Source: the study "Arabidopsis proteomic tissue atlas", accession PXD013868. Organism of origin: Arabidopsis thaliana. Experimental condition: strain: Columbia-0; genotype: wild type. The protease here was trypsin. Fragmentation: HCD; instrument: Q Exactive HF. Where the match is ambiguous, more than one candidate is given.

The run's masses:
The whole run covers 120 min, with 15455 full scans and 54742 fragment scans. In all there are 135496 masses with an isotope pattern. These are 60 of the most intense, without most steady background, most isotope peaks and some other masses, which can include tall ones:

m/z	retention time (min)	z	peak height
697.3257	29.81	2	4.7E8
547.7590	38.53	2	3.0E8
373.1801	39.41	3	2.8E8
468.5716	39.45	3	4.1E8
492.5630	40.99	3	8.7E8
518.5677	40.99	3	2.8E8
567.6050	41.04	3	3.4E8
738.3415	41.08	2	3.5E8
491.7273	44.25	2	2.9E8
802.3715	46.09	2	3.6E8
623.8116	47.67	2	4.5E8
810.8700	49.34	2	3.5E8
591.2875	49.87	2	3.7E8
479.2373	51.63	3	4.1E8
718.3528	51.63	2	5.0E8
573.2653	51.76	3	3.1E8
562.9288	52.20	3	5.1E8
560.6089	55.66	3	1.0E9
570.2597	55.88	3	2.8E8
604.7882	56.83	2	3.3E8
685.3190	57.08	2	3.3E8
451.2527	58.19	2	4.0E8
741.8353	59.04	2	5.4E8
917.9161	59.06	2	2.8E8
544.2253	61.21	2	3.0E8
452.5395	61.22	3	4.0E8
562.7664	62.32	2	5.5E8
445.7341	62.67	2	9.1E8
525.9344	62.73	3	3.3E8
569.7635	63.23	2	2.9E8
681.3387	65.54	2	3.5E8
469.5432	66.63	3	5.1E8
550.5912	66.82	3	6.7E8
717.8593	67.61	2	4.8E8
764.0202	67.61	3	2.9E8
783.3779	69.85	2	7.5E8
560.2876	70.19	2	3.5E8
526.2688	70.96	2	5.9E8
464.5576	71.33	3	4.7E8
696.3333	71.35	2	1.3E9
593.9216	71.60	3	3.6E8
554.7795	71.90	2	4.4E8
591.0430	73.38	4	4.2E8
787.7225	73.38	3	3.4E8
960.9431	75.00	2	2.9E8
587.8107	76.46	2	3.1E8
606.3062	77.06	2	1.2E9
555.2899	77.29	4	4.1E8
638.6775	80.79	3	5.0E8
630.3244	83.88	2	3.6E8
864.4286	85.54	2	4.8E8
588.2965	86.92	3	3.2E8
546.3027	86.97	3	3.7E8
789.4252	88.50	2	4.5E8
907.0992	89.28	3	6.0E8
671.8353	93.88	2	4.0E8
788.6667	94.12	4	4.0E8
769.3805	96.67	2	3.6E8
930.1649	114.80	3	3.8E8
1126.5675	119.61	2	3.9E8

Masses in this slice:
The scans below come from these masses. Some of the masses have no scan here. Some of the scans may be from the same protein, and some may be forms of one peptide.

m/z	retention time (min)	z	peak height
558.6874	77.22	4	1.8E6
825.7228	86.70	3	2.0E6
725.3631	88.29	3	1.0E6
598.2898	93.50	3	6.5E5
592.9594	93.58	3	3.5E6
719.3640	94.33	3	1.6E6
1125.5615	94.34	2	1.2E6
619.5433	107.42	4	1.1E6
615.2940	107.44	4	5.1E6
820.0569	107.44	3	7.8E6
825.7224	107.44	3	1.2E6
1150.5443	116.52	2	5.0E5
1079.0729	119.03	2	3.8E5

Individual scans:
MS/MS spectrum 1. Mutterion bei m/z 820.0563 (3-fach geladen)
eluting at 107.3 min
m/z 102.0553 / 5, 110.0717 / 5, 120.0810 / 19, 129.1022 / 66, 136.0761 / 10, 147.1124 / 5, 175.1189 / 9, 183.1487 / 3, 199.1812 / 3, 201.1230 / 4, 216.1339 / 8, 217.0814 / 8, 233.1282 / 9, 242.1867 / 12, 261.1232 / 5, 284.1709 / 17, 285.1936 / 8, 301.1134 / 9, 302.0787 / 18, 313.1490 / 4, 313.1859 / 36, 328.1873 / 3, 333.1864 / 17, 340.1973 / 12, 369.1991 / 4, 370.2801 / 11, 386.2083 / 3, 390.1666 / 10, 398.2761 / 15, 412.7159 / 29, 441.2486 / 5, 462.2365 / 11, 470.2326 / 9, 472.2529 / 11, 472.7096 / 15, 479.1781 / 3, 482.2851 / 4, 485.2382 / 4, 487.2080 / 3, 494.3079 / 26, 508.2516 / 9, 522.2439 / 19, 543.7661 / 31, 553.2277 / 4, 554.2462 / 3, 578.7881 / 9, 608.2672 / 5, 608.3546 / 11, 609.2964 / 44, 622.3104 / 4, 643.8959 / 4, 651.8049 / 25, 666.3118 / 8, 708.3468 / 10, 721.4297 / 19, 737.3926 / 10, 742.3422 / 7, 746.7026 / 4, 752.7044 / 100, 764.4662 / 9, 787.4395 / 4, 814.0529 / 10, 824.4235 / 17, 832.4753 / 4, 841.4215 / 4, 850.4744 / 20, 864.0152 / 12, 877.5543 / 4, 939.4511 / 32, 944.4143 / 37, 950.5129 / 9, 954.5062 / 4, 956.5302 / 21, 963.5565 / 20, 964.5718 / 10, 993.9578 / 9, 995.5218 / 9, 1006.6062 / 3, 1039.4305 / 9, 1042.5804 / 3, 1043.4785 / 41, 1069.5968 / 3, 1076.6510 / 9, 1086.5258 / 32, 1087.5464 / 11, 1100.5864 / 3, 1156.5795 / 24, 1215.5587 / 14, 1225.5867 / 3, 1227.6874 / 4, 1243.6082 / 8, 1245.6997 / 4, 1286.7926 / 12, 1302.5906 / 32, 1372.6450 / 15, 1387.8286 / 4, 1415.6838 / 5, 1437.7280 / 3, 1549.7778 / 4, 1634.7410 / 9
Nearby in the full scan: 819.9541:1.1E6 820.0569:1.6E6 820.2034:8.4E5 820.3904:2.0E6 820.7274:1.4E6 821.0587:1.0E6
Plausible peptides: {"SDLRPMEDVLSEFDSKFESAR": "high, 99%"}
Peak assignments: [(175.12, "y1"), (333.19, "y3"), (462.24, "y4"), (609.30, "y5"), (737.39, "y6"), (369.20, "y6^2"), (824.42, "y7"), (412.72, "y7^2"), (939.45, "y8"), (470.23, "y8^2"), (1086.53, "y9"), (543.77, "y9^2"), (1215.56, "y10"), (1302.59, "y11"), (651.80, "y11^2"), (1415.68, "y12"), (708.35, "y12^2"), (993.96, "y17^2"), (752.70, "y19^3"), (472.25, "b4"), (944.41, "b8"), (472.71, "b8^2"), (1043.48, "b9"), (522.24, "b9^2"), (1156.58, "b10"), (578.79, "b10^2"), (1243.61, "b11"), (622.31, "b11^2"), (1372.65, "b12"), (1634.74, "b14"), (1225.59, "b11-H2O"), (814.05, "precursor-H2O^3"), (201.12, "int LS"), (216.13, "int SK"), (217.08, "int SE"), (328.19, "int DVL"), (479.18, "int SEFD"), (102.06, "immonium E"), (120.08, "immonium F")]
Probably mixed in: LKGVPYEYLEEDLPNKTPLLLELNPLHK, charge 4, m/z 819.70; its peaks: y1 147.11, b2 242.19, y2 284.17, b4 398.28, y4 494.31, y5 608.35, b7 787.44, y7 850.47, y8 963.56, y9 1076.65, y12 1387.83, b13 1549.78

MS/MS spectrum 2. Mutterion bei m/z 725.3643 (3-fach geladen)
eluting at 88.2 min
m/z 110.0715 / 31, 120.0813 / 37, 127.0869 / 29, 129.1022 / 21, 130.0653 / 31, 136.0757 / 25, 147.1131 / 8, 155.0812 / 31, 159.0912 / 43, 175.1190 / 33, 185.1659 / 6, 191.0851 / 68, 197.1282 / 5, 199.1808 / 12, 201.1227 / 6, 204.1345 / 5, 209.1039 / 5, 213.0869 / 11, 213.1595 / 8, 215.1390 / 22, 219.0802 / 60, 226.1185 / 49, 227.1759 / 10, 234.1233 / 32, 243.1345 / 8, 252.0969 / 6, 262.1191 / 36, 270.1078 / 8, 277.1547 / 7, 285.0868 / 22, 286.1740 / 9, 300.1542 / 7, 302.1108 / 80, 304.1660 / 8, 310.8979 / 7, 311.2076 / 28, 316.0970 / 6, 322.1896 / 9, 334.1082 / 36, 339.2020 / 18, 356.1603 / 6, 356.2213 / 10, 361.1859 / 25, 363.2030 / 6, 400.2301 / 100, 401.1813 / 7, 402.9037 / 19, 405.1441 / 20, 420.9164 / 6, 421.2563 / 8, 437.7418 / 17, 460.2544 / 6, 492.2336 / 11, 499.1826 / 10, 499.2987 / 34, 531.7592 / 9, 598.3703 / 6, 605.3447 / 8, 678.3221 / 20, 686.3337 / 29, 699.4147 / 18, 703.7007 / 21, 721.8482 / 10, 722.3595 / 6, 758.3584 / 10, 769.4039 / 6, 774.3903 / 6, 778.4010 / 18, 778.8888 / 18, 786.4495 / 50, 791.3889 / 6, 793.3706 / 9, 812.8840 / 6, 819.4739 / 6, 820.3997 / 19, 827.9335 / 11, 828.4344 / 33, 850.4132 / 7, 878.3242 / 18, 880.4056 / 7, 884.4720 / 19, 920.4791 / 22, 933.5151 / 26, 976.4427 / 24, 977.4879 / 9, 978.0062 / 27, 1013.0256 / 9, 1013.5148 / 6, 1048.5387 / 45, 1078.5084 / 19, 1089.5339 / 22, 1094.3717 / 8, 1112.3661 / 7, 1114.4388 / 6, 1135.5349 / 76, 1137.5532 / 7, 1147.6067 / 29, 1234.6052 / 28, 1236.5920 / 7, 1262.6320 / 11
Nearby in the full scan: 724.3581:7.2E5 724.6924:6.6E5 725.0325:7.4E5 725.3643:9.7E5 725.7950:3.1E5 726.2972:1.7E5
Plausible peptides: {"M[+15.9949]ADALVIAHVGGTELWESTR isolated at M+2": "high, 99%"}
Peak assignments: [(175.12, "y1"), (363.20, "y3"), (492.23, "y4"), (678.32, "y5"), (791.39, "y6"), (1078.51, "y9"), (1135.53, "y10"), (1234.61, "y11"), (686.33, "y12^2"), (721.85, "y13^2"), (778.40, "y14^2"), (827.93, "y15^2"), (884.47, "y16^2"), (977.49, "y18^2"), (1013.03, "y19^2"), (219.08, "b2"), (334.11, "b3"), (405.14, "b4"), (774.39, "y6-NH3"), (769.40, "y14-H2O^2"), (155.08, "b2-CH4SO"), (270.11, "b3-CH4SO"), (316.10, "b3-H2O"), (920.48, "b9-H2O"), (191.09, "a2"), (300.15, "int DAL"), (322.19, "int IAH"), (421.26, "int VIAH"), (110.07, "immonium H"), (159.09, "immonium W"), (828.43, "y15^2 13C")]

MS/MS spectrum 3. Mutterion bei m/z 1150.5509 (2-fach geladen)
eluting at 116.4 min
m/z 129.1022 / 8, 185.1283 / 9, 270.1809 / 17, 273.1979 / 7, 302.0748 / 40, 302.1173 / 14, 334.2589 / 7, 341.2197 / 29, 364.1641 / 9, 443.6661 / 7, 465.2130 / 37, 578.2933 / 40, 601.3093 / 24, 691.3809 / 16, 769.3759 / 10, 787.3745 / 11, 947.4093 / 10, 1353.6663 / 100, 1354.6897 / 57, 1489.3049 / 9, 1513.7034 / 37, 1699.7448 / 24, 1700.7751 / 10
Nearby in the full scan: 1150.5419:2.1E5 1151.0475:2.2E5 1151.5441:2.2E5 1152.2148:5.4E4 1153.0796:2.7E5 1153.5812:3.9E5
Plausible peptides: {"GVIAMEWC[+57.0215]PSDSLYLLTC[+57.0215]GK": "fairly high, 90%"}
Peak assignments: [(364.16, "y3"), (465.21, "y4"), (578.29, "y5"), (691.38, "y6"), (1353.67, "y12"), (1513.70, "y13"), (270.18, "b3"), (341.22, "b4"), (787.37, "b7"), (947.41, "b8"), (769.38, "b7-H2O"), (129.10, "a2"), (185.13, "int IA")]

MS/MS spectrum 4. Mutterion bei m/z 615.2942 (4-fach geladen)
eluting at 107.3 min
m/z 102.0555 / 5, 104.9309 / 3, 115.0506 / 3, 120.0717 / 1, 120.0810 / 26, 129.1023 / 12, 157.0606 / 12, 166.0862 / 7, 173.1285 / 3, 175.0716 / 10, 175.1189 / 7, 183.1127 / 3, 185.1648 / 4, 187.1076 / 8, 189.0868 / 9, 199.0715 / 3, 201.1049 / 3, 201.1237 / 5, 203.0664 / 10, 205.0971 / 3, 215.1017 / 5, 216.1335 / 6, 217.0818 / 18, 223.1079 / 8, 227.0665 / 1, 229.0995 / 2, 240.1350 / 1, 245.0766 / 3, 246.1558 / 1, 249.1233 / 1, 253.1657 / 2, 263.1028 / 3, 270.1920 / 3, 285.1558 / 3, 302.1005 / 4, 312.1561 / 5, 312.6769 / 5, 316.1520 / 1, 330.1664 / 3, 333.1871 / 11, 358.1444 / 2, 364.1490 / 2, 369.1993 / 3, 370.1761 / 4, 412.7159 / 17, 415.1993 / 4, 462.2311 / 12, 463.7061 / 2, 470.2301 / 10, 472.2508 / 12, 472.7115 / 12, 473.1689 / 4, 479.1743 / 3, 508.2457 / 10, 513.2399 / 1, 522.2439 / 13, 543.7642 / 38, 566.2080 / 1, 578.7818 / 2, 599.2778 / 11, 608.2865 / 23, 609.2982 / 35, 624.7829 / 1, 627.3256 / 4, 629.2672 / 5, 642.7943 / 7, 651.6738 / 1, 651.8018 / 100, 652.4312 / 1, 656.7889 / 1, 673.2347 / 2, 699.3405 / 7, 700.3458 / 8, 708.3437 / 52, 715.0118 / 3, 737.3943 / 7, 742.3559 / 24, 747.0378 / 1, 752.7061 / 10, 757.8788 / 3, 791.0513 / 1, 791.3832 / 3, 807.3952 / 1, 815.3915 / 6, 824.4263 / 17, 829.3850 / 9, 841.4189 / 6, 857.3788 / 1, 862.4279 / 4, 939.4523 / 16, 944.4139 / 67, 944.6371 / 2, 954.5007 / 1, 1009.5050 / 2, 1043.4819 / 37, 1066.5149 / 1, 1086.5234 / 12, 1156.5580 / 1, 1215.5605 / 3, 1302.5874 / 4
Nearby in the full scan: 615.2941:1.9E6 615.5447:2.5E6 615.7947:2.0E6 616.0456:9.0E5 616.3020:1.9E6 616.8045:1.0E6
Same neutral mass as scan 1, at another charge and at about the same time. Shared peaks include that scan's y8^2, y9, y9^2, y10, y11, y11^2, y12^2 and y19^3.
Plausible peptides: {"SDLRPMEDVLSEFDSKFESAR": "high, 99%"}
Peak assignments: [(175.12, "y1"), (246.16, "y2"), (333.19, "y3"), (462.23, "y4"), (609.30, "y5"), (737.39, "y6"), (369.20, "y6^2"), (824.43, "y7"), (412.72, "y7^2"), (939.45, "y8"), (470.23, "y8^2"), (1086.52, "y9"), (543.76, "y9^2"), (1215.56, "y10"), (608.29, "y10^2"), (1302.59, "y11"), (651.80, "y11^2"), (708.34, "y12^2"), (757.88, "y13^2"), (815.39, "y14^2"), (715.01, "y18^3"), (752.71, "y19^3"), (791.05, "y20^3"), (203.07, "b2"), (316.15, "b3"), (472.25, "b4"), (285.16, "b5^2"), (700.35, "b6"), (829.39, "b7"), (415.20, "b7^2"), (944.41, "b8"), (472.71, "b8^2"), (1043.48, "b9"), (522.24, "b9^2"), (1156.56, "b10"), (578.78, "b10^2"), (223.11, "y4-NH3^2"), (807.40, "y7-NH3"), (599.28, "y10-H2O^2"), (642.79, "y11-H2O^2"), (699.34, "y12-H2O^2"), (463.71, "b8-H2O^2"), (513.24, "b9-H2O^2"), (175.07, "a2"), (173.13, "int LS-CO"), (183.11, "int LS-H2O"), (187.11, "int DV-CO"), (189.09, "int SE-CO"), (199.07, "int SE-H2O"), (201.10, "int PM-CO"), (201.12, "int LS"), (215.10, "int DV"), (216.13, "int SK"), (217.08, "int SE"), (227.07, "int ED-H2O"), (229.10, "int PM"), (245.08, "int ED"), (263.10, "int FD"), (270.19, "int LR"), (312.16, "int LSE-H2O"), (330.17, "int LSE"), (358.14, "int PME"), (364.15, "int SEF"), (473.17, "int PMED"), (479.17, "int SEFD"), (102.06, "immonium E"), (120.08, "immonium F"), (791.38, "y20^3 13C")]

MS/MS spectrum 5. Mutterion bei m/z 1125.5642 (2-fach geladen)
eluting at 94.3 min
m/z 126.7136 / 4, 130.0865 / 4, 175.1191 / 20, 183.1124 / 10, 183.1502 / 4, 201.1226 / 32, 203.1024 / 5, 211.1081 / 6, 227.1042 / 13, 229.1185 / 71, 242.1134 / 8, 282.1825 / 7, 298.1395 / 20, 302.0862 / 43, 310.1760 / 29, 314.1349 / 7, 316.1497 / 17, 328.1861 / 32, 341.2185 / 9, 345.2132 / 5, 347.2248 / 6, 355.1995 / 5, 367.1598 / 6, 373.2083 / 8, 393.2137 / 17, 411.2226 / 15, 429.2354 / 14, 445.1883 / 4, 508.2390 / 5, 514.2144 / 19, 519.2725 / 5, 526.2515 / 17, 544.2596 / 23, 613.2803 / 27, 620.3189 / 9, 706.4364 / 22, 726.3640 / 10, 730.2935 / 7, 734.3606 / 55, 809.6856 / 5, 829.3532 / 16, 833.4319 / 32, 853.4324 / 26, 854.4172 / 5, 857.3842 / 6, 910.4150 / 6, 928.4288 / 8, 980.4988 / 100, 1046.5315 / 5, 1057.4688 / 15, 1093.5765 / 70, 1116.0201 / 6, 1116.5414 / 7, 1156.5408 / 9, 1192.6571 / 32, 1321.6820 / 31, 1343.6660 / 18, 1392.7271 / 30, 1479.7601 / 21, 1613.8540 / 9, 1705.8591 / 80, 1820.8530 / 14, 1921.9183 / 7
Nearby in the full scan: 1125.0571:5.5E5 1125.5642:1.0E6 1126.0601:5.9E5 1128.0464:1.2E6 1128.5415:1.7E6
Plausible peptides: {"EVVTDPESAEVIFVNTC[+57.0215]AIR isolated at M+1": "high, 99%"}
Peak assignments: [(175.12, "y1"), (519.27, "y4"), (620.32, "y5"), (734.36, "y6"), (833.43, "y7"), (980.50, "y8"), (1093.58, "y9"), (1192.66, "y10"), (1321.68, "y11"), (1392.73, "y12"), (1479.76, "y13"), (1705.86, "y15"), (853.43, "y15^2"), (1921.92, "y17"), (229.12, "b2"), (328.19, "b3"), (429.24, "b4"), (544.26, "b5"), (857.38, "b8"), (928.43, "b9"), (1057.47, "b10"), (1156.54, "b11"), (211.11, "b2-H2O"), (310.18, "b3-H2O"), (411.22, "b4-H2O"), (526.25, "b5-H2O"), (910.42, "b9-H2O"), (201.12, "a2"), (1116.54, "precursor-NH3^2"), (227.10, "int PE"), (298.14, "int VTD-H2O"), (314.13, "int TDP"), (316.15, "int VTD"), (514.21, "int PESAE"), (613.28, "int PESAEV")]

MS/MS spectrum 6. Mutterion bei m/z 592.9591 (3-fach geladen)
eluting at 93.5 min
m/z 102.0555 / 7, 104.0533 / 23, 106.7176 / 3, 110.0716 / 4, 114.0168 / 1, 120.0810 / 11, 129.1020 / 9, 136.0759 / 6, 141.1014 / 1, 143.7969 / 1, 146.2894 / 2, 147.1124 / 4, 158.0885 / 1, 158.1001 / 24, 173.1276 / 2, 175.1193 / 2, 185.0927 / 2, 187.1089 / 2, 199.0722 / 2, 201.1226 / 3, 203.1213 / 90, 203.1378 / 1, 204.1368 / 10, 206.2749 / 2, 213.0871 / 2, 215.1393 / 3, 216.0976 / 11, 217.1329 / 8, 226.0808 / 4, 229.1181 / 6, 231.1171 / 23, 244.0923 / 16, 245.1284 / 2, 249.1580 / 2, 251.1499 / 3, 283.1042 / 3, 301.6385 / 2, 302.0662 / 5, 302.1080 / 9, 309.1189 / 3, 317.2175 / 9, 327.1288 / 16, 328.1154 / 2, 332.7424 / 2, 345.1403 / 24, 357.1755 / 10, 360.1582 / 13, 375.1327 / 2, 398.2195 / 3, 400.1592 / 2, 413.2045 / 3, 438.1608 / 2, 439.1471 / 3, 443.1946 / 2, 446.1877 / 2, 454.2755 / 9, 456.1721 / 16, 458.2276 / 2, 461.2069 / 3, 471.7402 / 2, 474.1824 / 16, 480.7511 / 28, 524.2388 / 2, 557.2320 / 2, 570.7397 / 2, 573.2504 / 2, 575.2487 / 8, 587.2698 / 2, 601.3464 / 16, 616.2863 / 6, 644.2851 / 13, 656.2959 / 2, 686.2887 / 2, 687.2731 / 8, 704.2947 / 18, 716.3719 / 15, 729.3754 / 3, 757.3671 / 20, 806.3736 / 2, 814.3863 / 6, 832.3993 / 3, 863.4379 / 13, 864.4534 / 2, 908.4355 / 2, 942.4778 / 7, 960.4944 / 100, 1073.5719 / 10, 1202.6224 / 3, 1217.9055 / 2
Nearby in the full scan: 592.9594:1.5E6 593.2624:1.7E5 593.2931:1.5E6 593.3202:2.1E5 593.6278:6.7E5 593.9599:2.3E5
Plausible peptides: {"MVETNELPFDFHLGK": "high, 99%"}
Peak assignments: [(147.11, "y1"), (204.14, "y2"), (317.22, "y3"), (454.28, "y4"), (601.35, "y5"), (716.37, "y6"), (863.44, "y7"), (960.49, "y8"), (480.75, "y8^2"), (1073.57, "y9"), (1202.62, "y10"), (231.12, "b2"), (360.16, "b3"), (461.21, "b4"), (575.25, "b5"), (704.29, "b6"), (129.10, "y1-H2O"), (187.11, "y2-NH3"), (942.48, "y8-H2O"), (471.74, "y8-H2O^2"), (443.19, "b4-H2O"), (557.23, "b5-H2O"), (686.29, "b6-H2O"), (687.27, "b6-NH3"), (203.12, "a2"), (201.12, "int VE-CO"), (216.10, "int TN"), (217.13, "int PF-CO"), (226.08, "int NE-H2O"), (229.12, "int VE"), (244.09, "int NE"), (245.13, "int PF"), (251.15, "int HL"), (327.13, "int ETN-H2O"), (345.14, "int ETN"), (357.18, "int NEL"), (398.22, "int FHL"), (400.16, "int DFH"), (458.23, "int TNEL"), (474.18, "int ETNE"), (644.29, "int PFDFH"), (757.37, "int PFDFHL"), (102.06, "immonium E"), (104.05, "immonium M"), (110.07, "immonium H"), (120.08, "immonium F")]

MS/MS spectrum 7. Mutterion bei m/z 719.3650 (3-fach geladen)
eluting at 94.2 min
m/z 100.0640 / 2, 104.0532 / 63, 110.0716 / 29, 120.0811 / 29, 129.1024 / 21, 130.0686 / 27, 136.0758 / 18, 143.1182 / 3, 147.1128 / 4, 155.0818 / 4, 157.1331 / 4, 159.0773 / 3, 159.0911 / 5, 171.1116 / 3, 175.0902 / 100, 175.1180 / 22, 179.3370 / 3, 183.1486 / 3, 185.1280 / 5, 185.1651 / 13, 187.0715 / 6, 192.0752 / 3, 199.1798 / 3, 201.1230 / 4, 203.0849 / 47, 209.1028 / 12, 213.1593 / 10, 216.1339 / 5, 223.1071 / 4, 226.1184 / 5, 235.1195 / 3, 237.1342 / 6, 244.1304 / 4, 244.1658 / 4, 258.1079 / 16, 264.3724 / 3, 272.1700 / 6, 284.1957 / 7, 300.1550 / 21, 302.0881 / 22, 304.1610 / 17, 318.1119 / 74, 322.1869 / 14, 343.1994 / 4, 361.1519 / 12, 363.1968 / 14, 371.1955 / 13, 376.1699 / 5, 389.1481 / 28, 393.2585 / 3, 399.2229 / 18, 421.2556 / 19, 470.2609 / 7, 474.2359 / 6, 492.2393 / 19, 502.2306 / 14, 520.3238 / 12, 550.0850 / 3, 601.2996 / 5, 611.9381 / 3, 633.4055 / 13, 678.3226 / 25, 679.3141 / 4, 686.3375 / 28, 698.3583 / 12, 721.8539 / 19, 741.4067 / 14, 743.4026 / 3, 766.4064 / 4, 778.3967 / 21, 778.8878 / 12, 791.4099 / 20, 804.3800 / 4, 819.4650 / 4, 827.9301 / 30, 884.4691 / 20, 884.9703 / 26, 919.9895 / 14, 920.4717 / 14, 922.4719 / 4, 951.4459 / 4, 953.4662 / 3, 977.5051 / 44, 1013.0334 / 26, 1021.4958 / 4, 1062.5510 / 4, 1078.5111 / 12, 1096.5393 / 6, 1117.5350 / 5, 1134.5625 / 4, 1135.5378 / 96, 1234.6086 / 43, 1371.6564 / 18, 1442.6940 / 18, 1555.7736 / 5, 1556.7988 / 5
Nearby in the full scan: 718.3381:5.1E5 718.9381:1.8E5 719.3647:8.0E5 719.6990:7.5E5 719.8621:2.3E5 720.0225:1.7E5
Plausible peptides: {"MADALVIAHVGGTELWESTR": "high, 99%"}
Peak assignments: [(175.12, "y1"), (363.20, "y3"), (492.24, "y4"), (678.32, "y5"), (791.41, "y6"), (1021.50, "y8"), (1078.51, "y9"), (1135.54, "y10"), (1234.61, "y11"), (1371.66, "y12"), (686.34, "y12^2"), (1442.69, "y13"), (721.85, "y13^2"), (1555.77, "y14"), (778.40, "y14^2"), (827.93, "y15^2"), (884.47, "y16^2"), (919.99, "y17^2"), (977.51, "y18^2"), (1013.03, "y19^2"), (203.08, "b2"), (318.11, "b3"), (389.15, "b4"), (502.23, "b5"), (601.30, "b6"), (922.47, "b9"), (474.24, "y4-H2O"), (1117.54, "y10-H2O"), (175.09, "a2"), (361.15, "a4"), (157.13, "int AL-CO"), (159.08, "int GT"), (185.13, "int AL"), (185.17, "int LV-CO"), (187.07, "int AD"), (209.10, "int AH"), (213.16, "int LV"), (237.13, "int HV"), (258.11, "int ADA"), (284.20, "int ALV"), (300.16, "int DAL"), (322.19, "int IAH"), (399.22, "int DALV"), (421.26, "int VIAH"), (104.05, "immonium M"), (110.07, "immonium H"), (159.09, "immonium W"), (884.97, "y16^2 13C")]

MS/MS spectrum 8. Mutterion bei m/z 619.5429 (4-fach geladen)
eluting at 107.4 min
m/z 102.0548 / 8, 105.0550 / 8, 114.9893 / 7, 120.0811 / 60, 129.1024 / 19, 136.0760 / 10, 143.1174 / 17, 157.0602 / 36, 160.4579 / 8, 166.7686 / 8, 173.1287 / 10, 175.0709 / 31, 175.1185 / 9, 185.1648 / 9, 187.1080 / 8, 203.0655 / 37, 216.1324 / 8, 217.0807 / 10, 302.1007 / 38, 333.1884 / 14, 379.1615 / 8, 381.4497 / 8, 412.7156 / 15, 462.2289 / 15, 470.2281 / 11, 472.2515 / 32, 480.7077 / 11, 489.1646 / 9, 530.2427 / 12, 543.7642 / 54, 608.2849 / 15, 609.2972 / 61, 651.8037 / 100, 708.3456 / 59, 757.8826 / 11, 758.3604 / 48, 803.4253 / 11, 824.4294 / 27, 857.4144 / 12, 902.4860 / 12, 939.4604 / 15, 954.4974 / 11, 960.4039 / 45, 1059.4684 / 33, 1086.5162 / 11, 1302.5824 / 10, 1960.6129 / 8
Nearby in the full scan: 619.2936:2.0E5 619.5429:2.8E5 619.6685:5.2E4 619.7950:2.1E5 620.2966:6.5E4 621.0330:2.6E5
Plausible peptides: {"SDLRPM[+15.9949]EDVLSEFDSKFESAR isolated at M+1": "high, 98%"}
Peak assignments: [(175.12, "y1"), (333.19, "y3"), (462.23, "y4"), (609.30, "y5"), (824.43, "y7"), (412.72, "y7^2"), (939.46, "y8"), (470.23, "y8^2"), (1086.52, "y9"), (543.76, "y9^2"), (608.28, "y10^2"), (1302.58, "y11"), (651.80, "y11^2"), (708.35, "y12^2"), (757.88, "y13^2"), (203.07, "b2"), (472.25, "b4"), (960.40, "b8"), (480.71, "b8^2"), (1059.47, "b9"), (530.24, "b9^2"), (175.07, "a2"), (216.13, "int SK"), (217.08, "int SE"), (489.16, "int PM[+15.9949]ED"), (102.05, "immonium E"), (120.08, "immonium F")]

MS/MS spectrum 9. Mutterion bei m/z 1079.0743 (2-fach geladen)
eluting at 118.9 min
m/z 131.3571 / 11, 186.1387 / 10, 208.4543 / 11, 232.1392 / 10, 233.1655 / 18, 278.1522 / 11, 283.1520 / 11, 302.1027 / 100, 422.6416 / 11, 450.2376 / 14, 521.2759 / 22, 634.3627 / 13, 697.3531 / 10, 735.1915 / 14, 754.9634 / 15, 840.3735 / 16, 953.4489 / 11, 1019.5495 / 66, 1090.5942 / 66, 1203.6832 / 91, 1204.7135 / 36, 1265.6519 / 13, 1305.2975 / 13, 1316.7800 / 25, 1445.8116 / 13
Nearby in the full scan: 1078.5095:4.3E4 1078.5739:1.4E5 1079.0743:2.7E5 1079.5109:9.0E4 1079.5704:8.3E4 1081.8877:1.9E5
Plausible peptides: {"LFESYAEILASQGLIATAMK isolated at M+1": "low, 45%", "LFESYAEILASQGLLATAMK isolated at M+1": "low, 45%"}
The sequence fits with Ile and with Leu.
Peak assignments (best match): [(278.15, "y2"), (450.24, "y4"), (521.28, "y5"), (634.36, "y6"), (1019.55, "y10"), (1090.59, "y11"), (1203.68, "y12"), (1316.78, "y13"), (1445.81, "y14"), (840.37, "b7"), (953.45, "b8"), (233.17, "a2")]

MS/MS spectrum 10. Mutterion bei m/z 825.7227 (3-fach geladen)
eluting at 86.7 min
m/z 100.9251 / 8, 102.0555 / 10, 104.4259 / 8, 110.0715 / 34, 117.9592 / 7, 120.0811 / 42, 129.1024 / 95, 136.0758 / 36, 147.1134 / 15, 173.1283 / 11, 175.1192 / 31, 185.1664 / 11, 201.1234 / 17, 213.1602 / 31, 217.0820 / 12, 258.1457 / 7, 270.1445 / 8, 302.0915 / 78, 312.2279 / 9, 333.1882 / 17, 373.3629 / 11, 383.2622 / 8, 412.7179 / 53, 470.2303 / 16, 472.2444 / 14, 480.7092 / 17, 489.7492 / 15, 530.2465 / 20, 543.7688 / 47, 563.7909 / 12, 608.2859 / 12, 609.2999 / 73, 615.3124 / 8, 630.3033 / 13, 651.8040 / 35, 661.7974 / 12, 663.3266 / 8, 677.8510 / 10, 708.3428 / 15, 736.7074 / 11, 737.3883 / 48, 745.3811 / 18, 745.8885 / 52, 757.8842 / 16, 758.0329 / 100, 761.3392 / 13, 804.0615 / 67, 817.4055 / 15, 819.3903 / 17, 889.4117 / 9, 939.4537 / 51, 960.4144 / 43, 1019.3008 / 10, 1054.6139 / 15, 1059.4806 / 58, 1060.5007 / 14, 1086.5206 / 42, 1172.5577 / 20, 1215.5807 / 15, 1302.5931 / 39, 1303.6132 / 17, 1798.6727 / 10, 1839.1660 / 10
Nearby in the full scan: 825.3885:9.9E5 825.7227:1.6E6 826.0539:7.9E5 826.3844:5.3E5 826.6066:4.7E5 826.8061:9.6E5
Plausible peptides: {"SDLRPM[+15.9949]EDVLSEFDSKFESAR isolated at M+1": "high, 98%"}
Peak assignments: [(175.12, "y1"), (333.19, "y3"), (609.30, "y5"), (737.39, "y6"), (412.72, "y7^2"), (939.45, "y8"), (470.23, "y8^2"), (1086.52, "y9"), (543.77, "y9^2"), (1215.58, "y10"), (608.29, "y10^2"), (1302.59, "y11"), (651.80, "y11^2"), (708.34, "y12^2"), (757.88, "y13^2"), (758.03, "y19^3"), (472.24, "b4"), (960.41, "b8"), (480.71, "b8^2"), (1059.48, "b9"), (530.25, "b9^2"), (1172.56, "b10"), (630.30, "b11^2"), (804.06, "precursor-CH4SO^3"), (819.39, "precursor-H2O^3"), (173.13, "int LS-CO"), (185.17, "int VL-CO"), (201.12, "int LS"), (213.16, "int VL"), (217.08, "int SE"), (102.06, "immonium E"), (120.08, "immonium F")]

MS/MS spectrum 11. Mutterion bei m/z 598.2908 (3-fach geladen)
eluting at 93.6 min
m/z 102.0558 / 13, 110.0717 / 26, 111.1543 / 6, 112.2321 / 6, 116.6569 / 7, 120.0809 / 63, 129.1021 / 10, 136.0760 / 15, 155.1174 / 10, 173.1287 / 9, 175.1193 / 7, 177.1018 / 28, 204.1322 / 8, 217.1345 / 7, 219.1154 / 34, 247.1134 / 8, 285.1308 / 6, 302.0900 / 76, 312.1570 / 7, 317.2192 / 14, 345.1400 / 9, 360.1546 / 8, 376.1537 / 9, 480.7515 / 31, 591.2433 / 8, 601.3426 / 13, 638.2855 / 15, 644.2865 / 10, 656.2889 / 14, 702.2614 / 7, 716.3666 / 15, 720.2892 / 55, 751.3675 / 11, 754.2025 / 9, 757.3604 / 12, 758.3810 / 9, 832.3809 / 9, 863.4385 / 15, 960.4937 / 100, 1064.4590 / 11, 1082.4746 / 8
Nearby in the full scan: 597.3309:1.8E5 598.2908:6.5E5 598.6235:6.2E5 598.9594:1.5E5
Against scan 6, this peptide measures about 16.00 Da heavier. The peaks in common include scan 6's y2, y3, y5, y6, y7, y8 and y8^2. Moved by the same mass: scan 6's b2 to 247.11, b3 to 376.15, b5 to 591.24, b6 to 720.29.
Plausible peptides: {"M[+15.9949]VETNELPFDFHLGK": "high, 99%"}
Peak assignments: [(204.13, "y2"), (317.22, "y3"), (601.34, "y5"), (716.37, "y6"), (863.44, "y7"), (960.49, "y8"), (480.75, "y8^2"), (247.11, "b2"), (376.15, "b3"), (591.24, "b5"), (720.29, "b6"), (129.10, "y1-H2O"), (312.16, "b3-CH4SO"), (656.29, "b6-CH4SO"), (219.12, "a2"), (345.14, "int ETN"), (360.15, "int PFD"), (644.29, "int PFDFH"), (102.06, "immonium E"), (110.07, "immonium H"), (120.08, "immonium F")]

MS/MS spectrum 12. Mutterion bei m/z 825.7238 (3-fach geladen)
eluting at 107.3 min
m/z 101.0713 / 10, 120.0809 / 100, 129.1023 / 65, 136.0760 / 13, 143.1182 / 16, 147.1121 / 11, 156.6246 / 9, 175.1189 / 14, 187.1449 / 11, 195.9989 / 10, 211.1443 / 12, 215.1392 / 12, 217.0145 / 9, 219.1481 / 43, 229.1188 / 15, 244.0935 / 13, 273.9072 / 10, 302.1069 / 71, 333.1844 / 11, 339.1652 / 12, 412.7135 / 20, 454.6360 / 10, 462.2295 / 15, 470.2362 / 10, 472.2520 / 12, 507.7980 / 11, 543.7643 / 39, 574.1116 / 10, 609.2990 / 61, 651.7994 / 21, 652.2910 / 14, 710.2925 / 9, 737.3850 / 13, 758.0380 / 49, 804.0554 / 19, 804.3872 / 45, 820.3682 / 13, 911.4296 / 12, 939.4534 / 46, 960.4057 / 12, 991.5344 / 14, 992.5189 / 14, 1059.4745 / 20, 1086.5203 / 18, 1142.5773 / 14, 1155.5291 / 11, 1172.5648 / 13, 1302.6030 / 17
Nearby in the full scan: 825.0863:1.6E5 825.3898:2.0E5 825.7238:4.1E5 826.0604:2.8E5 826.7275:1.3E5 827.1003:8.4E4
Plausible peptides: {"SDLRPM[+15.9949]EDVLSEFDSKFESAR isolated at M+1": "high, 98%"}
Peak assignments: [(175.12, "y1"), (333.18, "y3"), (462.23, "y4"), (609.30, "y5"), (737.39, "y6"), (412.71, "y7^2"), (939.45, "y8"), (470.24, "y8^2"), (1086.52, "y9"), (543.76, "y9^2"), (1302.60, "y11"), (651.80, "y11^2"), (758.04, "y19^3"), (472.25, "b4"), (960.41, "b8"), (1059.47, "b9"), (1172.56, "b10"), (1155.53, "b10-NH3"), (804.06, "precursor-CH4SO^3"), (229.12, "int DL"), (120.08, "immonium F"), (804.39, "precursor-CH4SO^3 13C")]

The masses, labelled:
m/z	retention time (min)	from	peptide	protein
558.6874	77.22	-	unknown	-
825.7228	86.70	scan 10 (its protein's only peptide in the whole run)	SDLRPM[+15.9949]EDVLSEFDSKFESAR isolated at M+1	CCR4-NOT transcription complex subunit 11 (A0A654G253) (rests on one peptide)
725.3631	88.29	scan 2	M[+15.9949]ADALVIAHVGGTELWESTR isolated at M+2	SEC31A
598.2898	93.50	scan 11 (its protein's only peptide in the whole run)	M[+15.9949]VETNELPFDFHLGK	PAD4 (rests on one peptide)
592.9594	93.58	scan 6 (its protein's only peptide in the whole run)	MVETNELPFDFHLGK	PAD4 (rests on one peptide)
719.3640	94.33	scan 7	MADALVIAHVGGTELWESTR	SEC31A
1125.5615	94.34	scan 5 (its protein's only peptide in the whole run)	EVVTDPESAEVIFVNTC[+57.0215]AIR isolated at M+1	At4g36390 (rests on one peptide)
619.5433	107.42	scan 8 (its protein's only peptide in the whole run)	SDLRPM[+15.9949]EDVLSEFDSKFESAR isolated at M+1	CCR4-NOT transcription complex subunit 11 (A0A654G253) (rests on one peptide)
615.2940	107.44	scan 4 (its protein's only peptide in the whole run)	SDLRPMEDVLSEFDSKFESAR	CCR4-NOT transcription complex subunit 11 (A0A654G253) (rests on one peptide)
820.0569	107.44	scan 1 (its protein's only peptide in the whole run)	SDLRPMEDVLSEFDSKFESAR	CCR4-NOT transcription complex subunit 11 (A0A654G253) (rests on one peptide)
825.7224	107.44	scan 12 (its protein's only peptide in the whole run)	SDLRPM[+15.9949]EDVLSEFDSKFESAR isolated at M+1	CCR4-NOT transcription complex subunit 11 (A0A654G253) (rests on one peptide)
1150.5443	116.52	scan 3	GVIAMEWC[+57.0215]PSDSLYLLTC[+57.0215]GK	SEC31A
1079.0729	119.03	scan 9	LFESYAEILASQGLIATAMK isolated at M+1 (I or L uncertain)	SEC31A

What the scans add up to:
- Scans 2, 3, 7 and 9: 3 peptides of Protein transport protein SEC31 homolog A (SEC31A, F4ICD9). These scans cover residues 254-273, 525-544 and 675-694 of its 969 residues.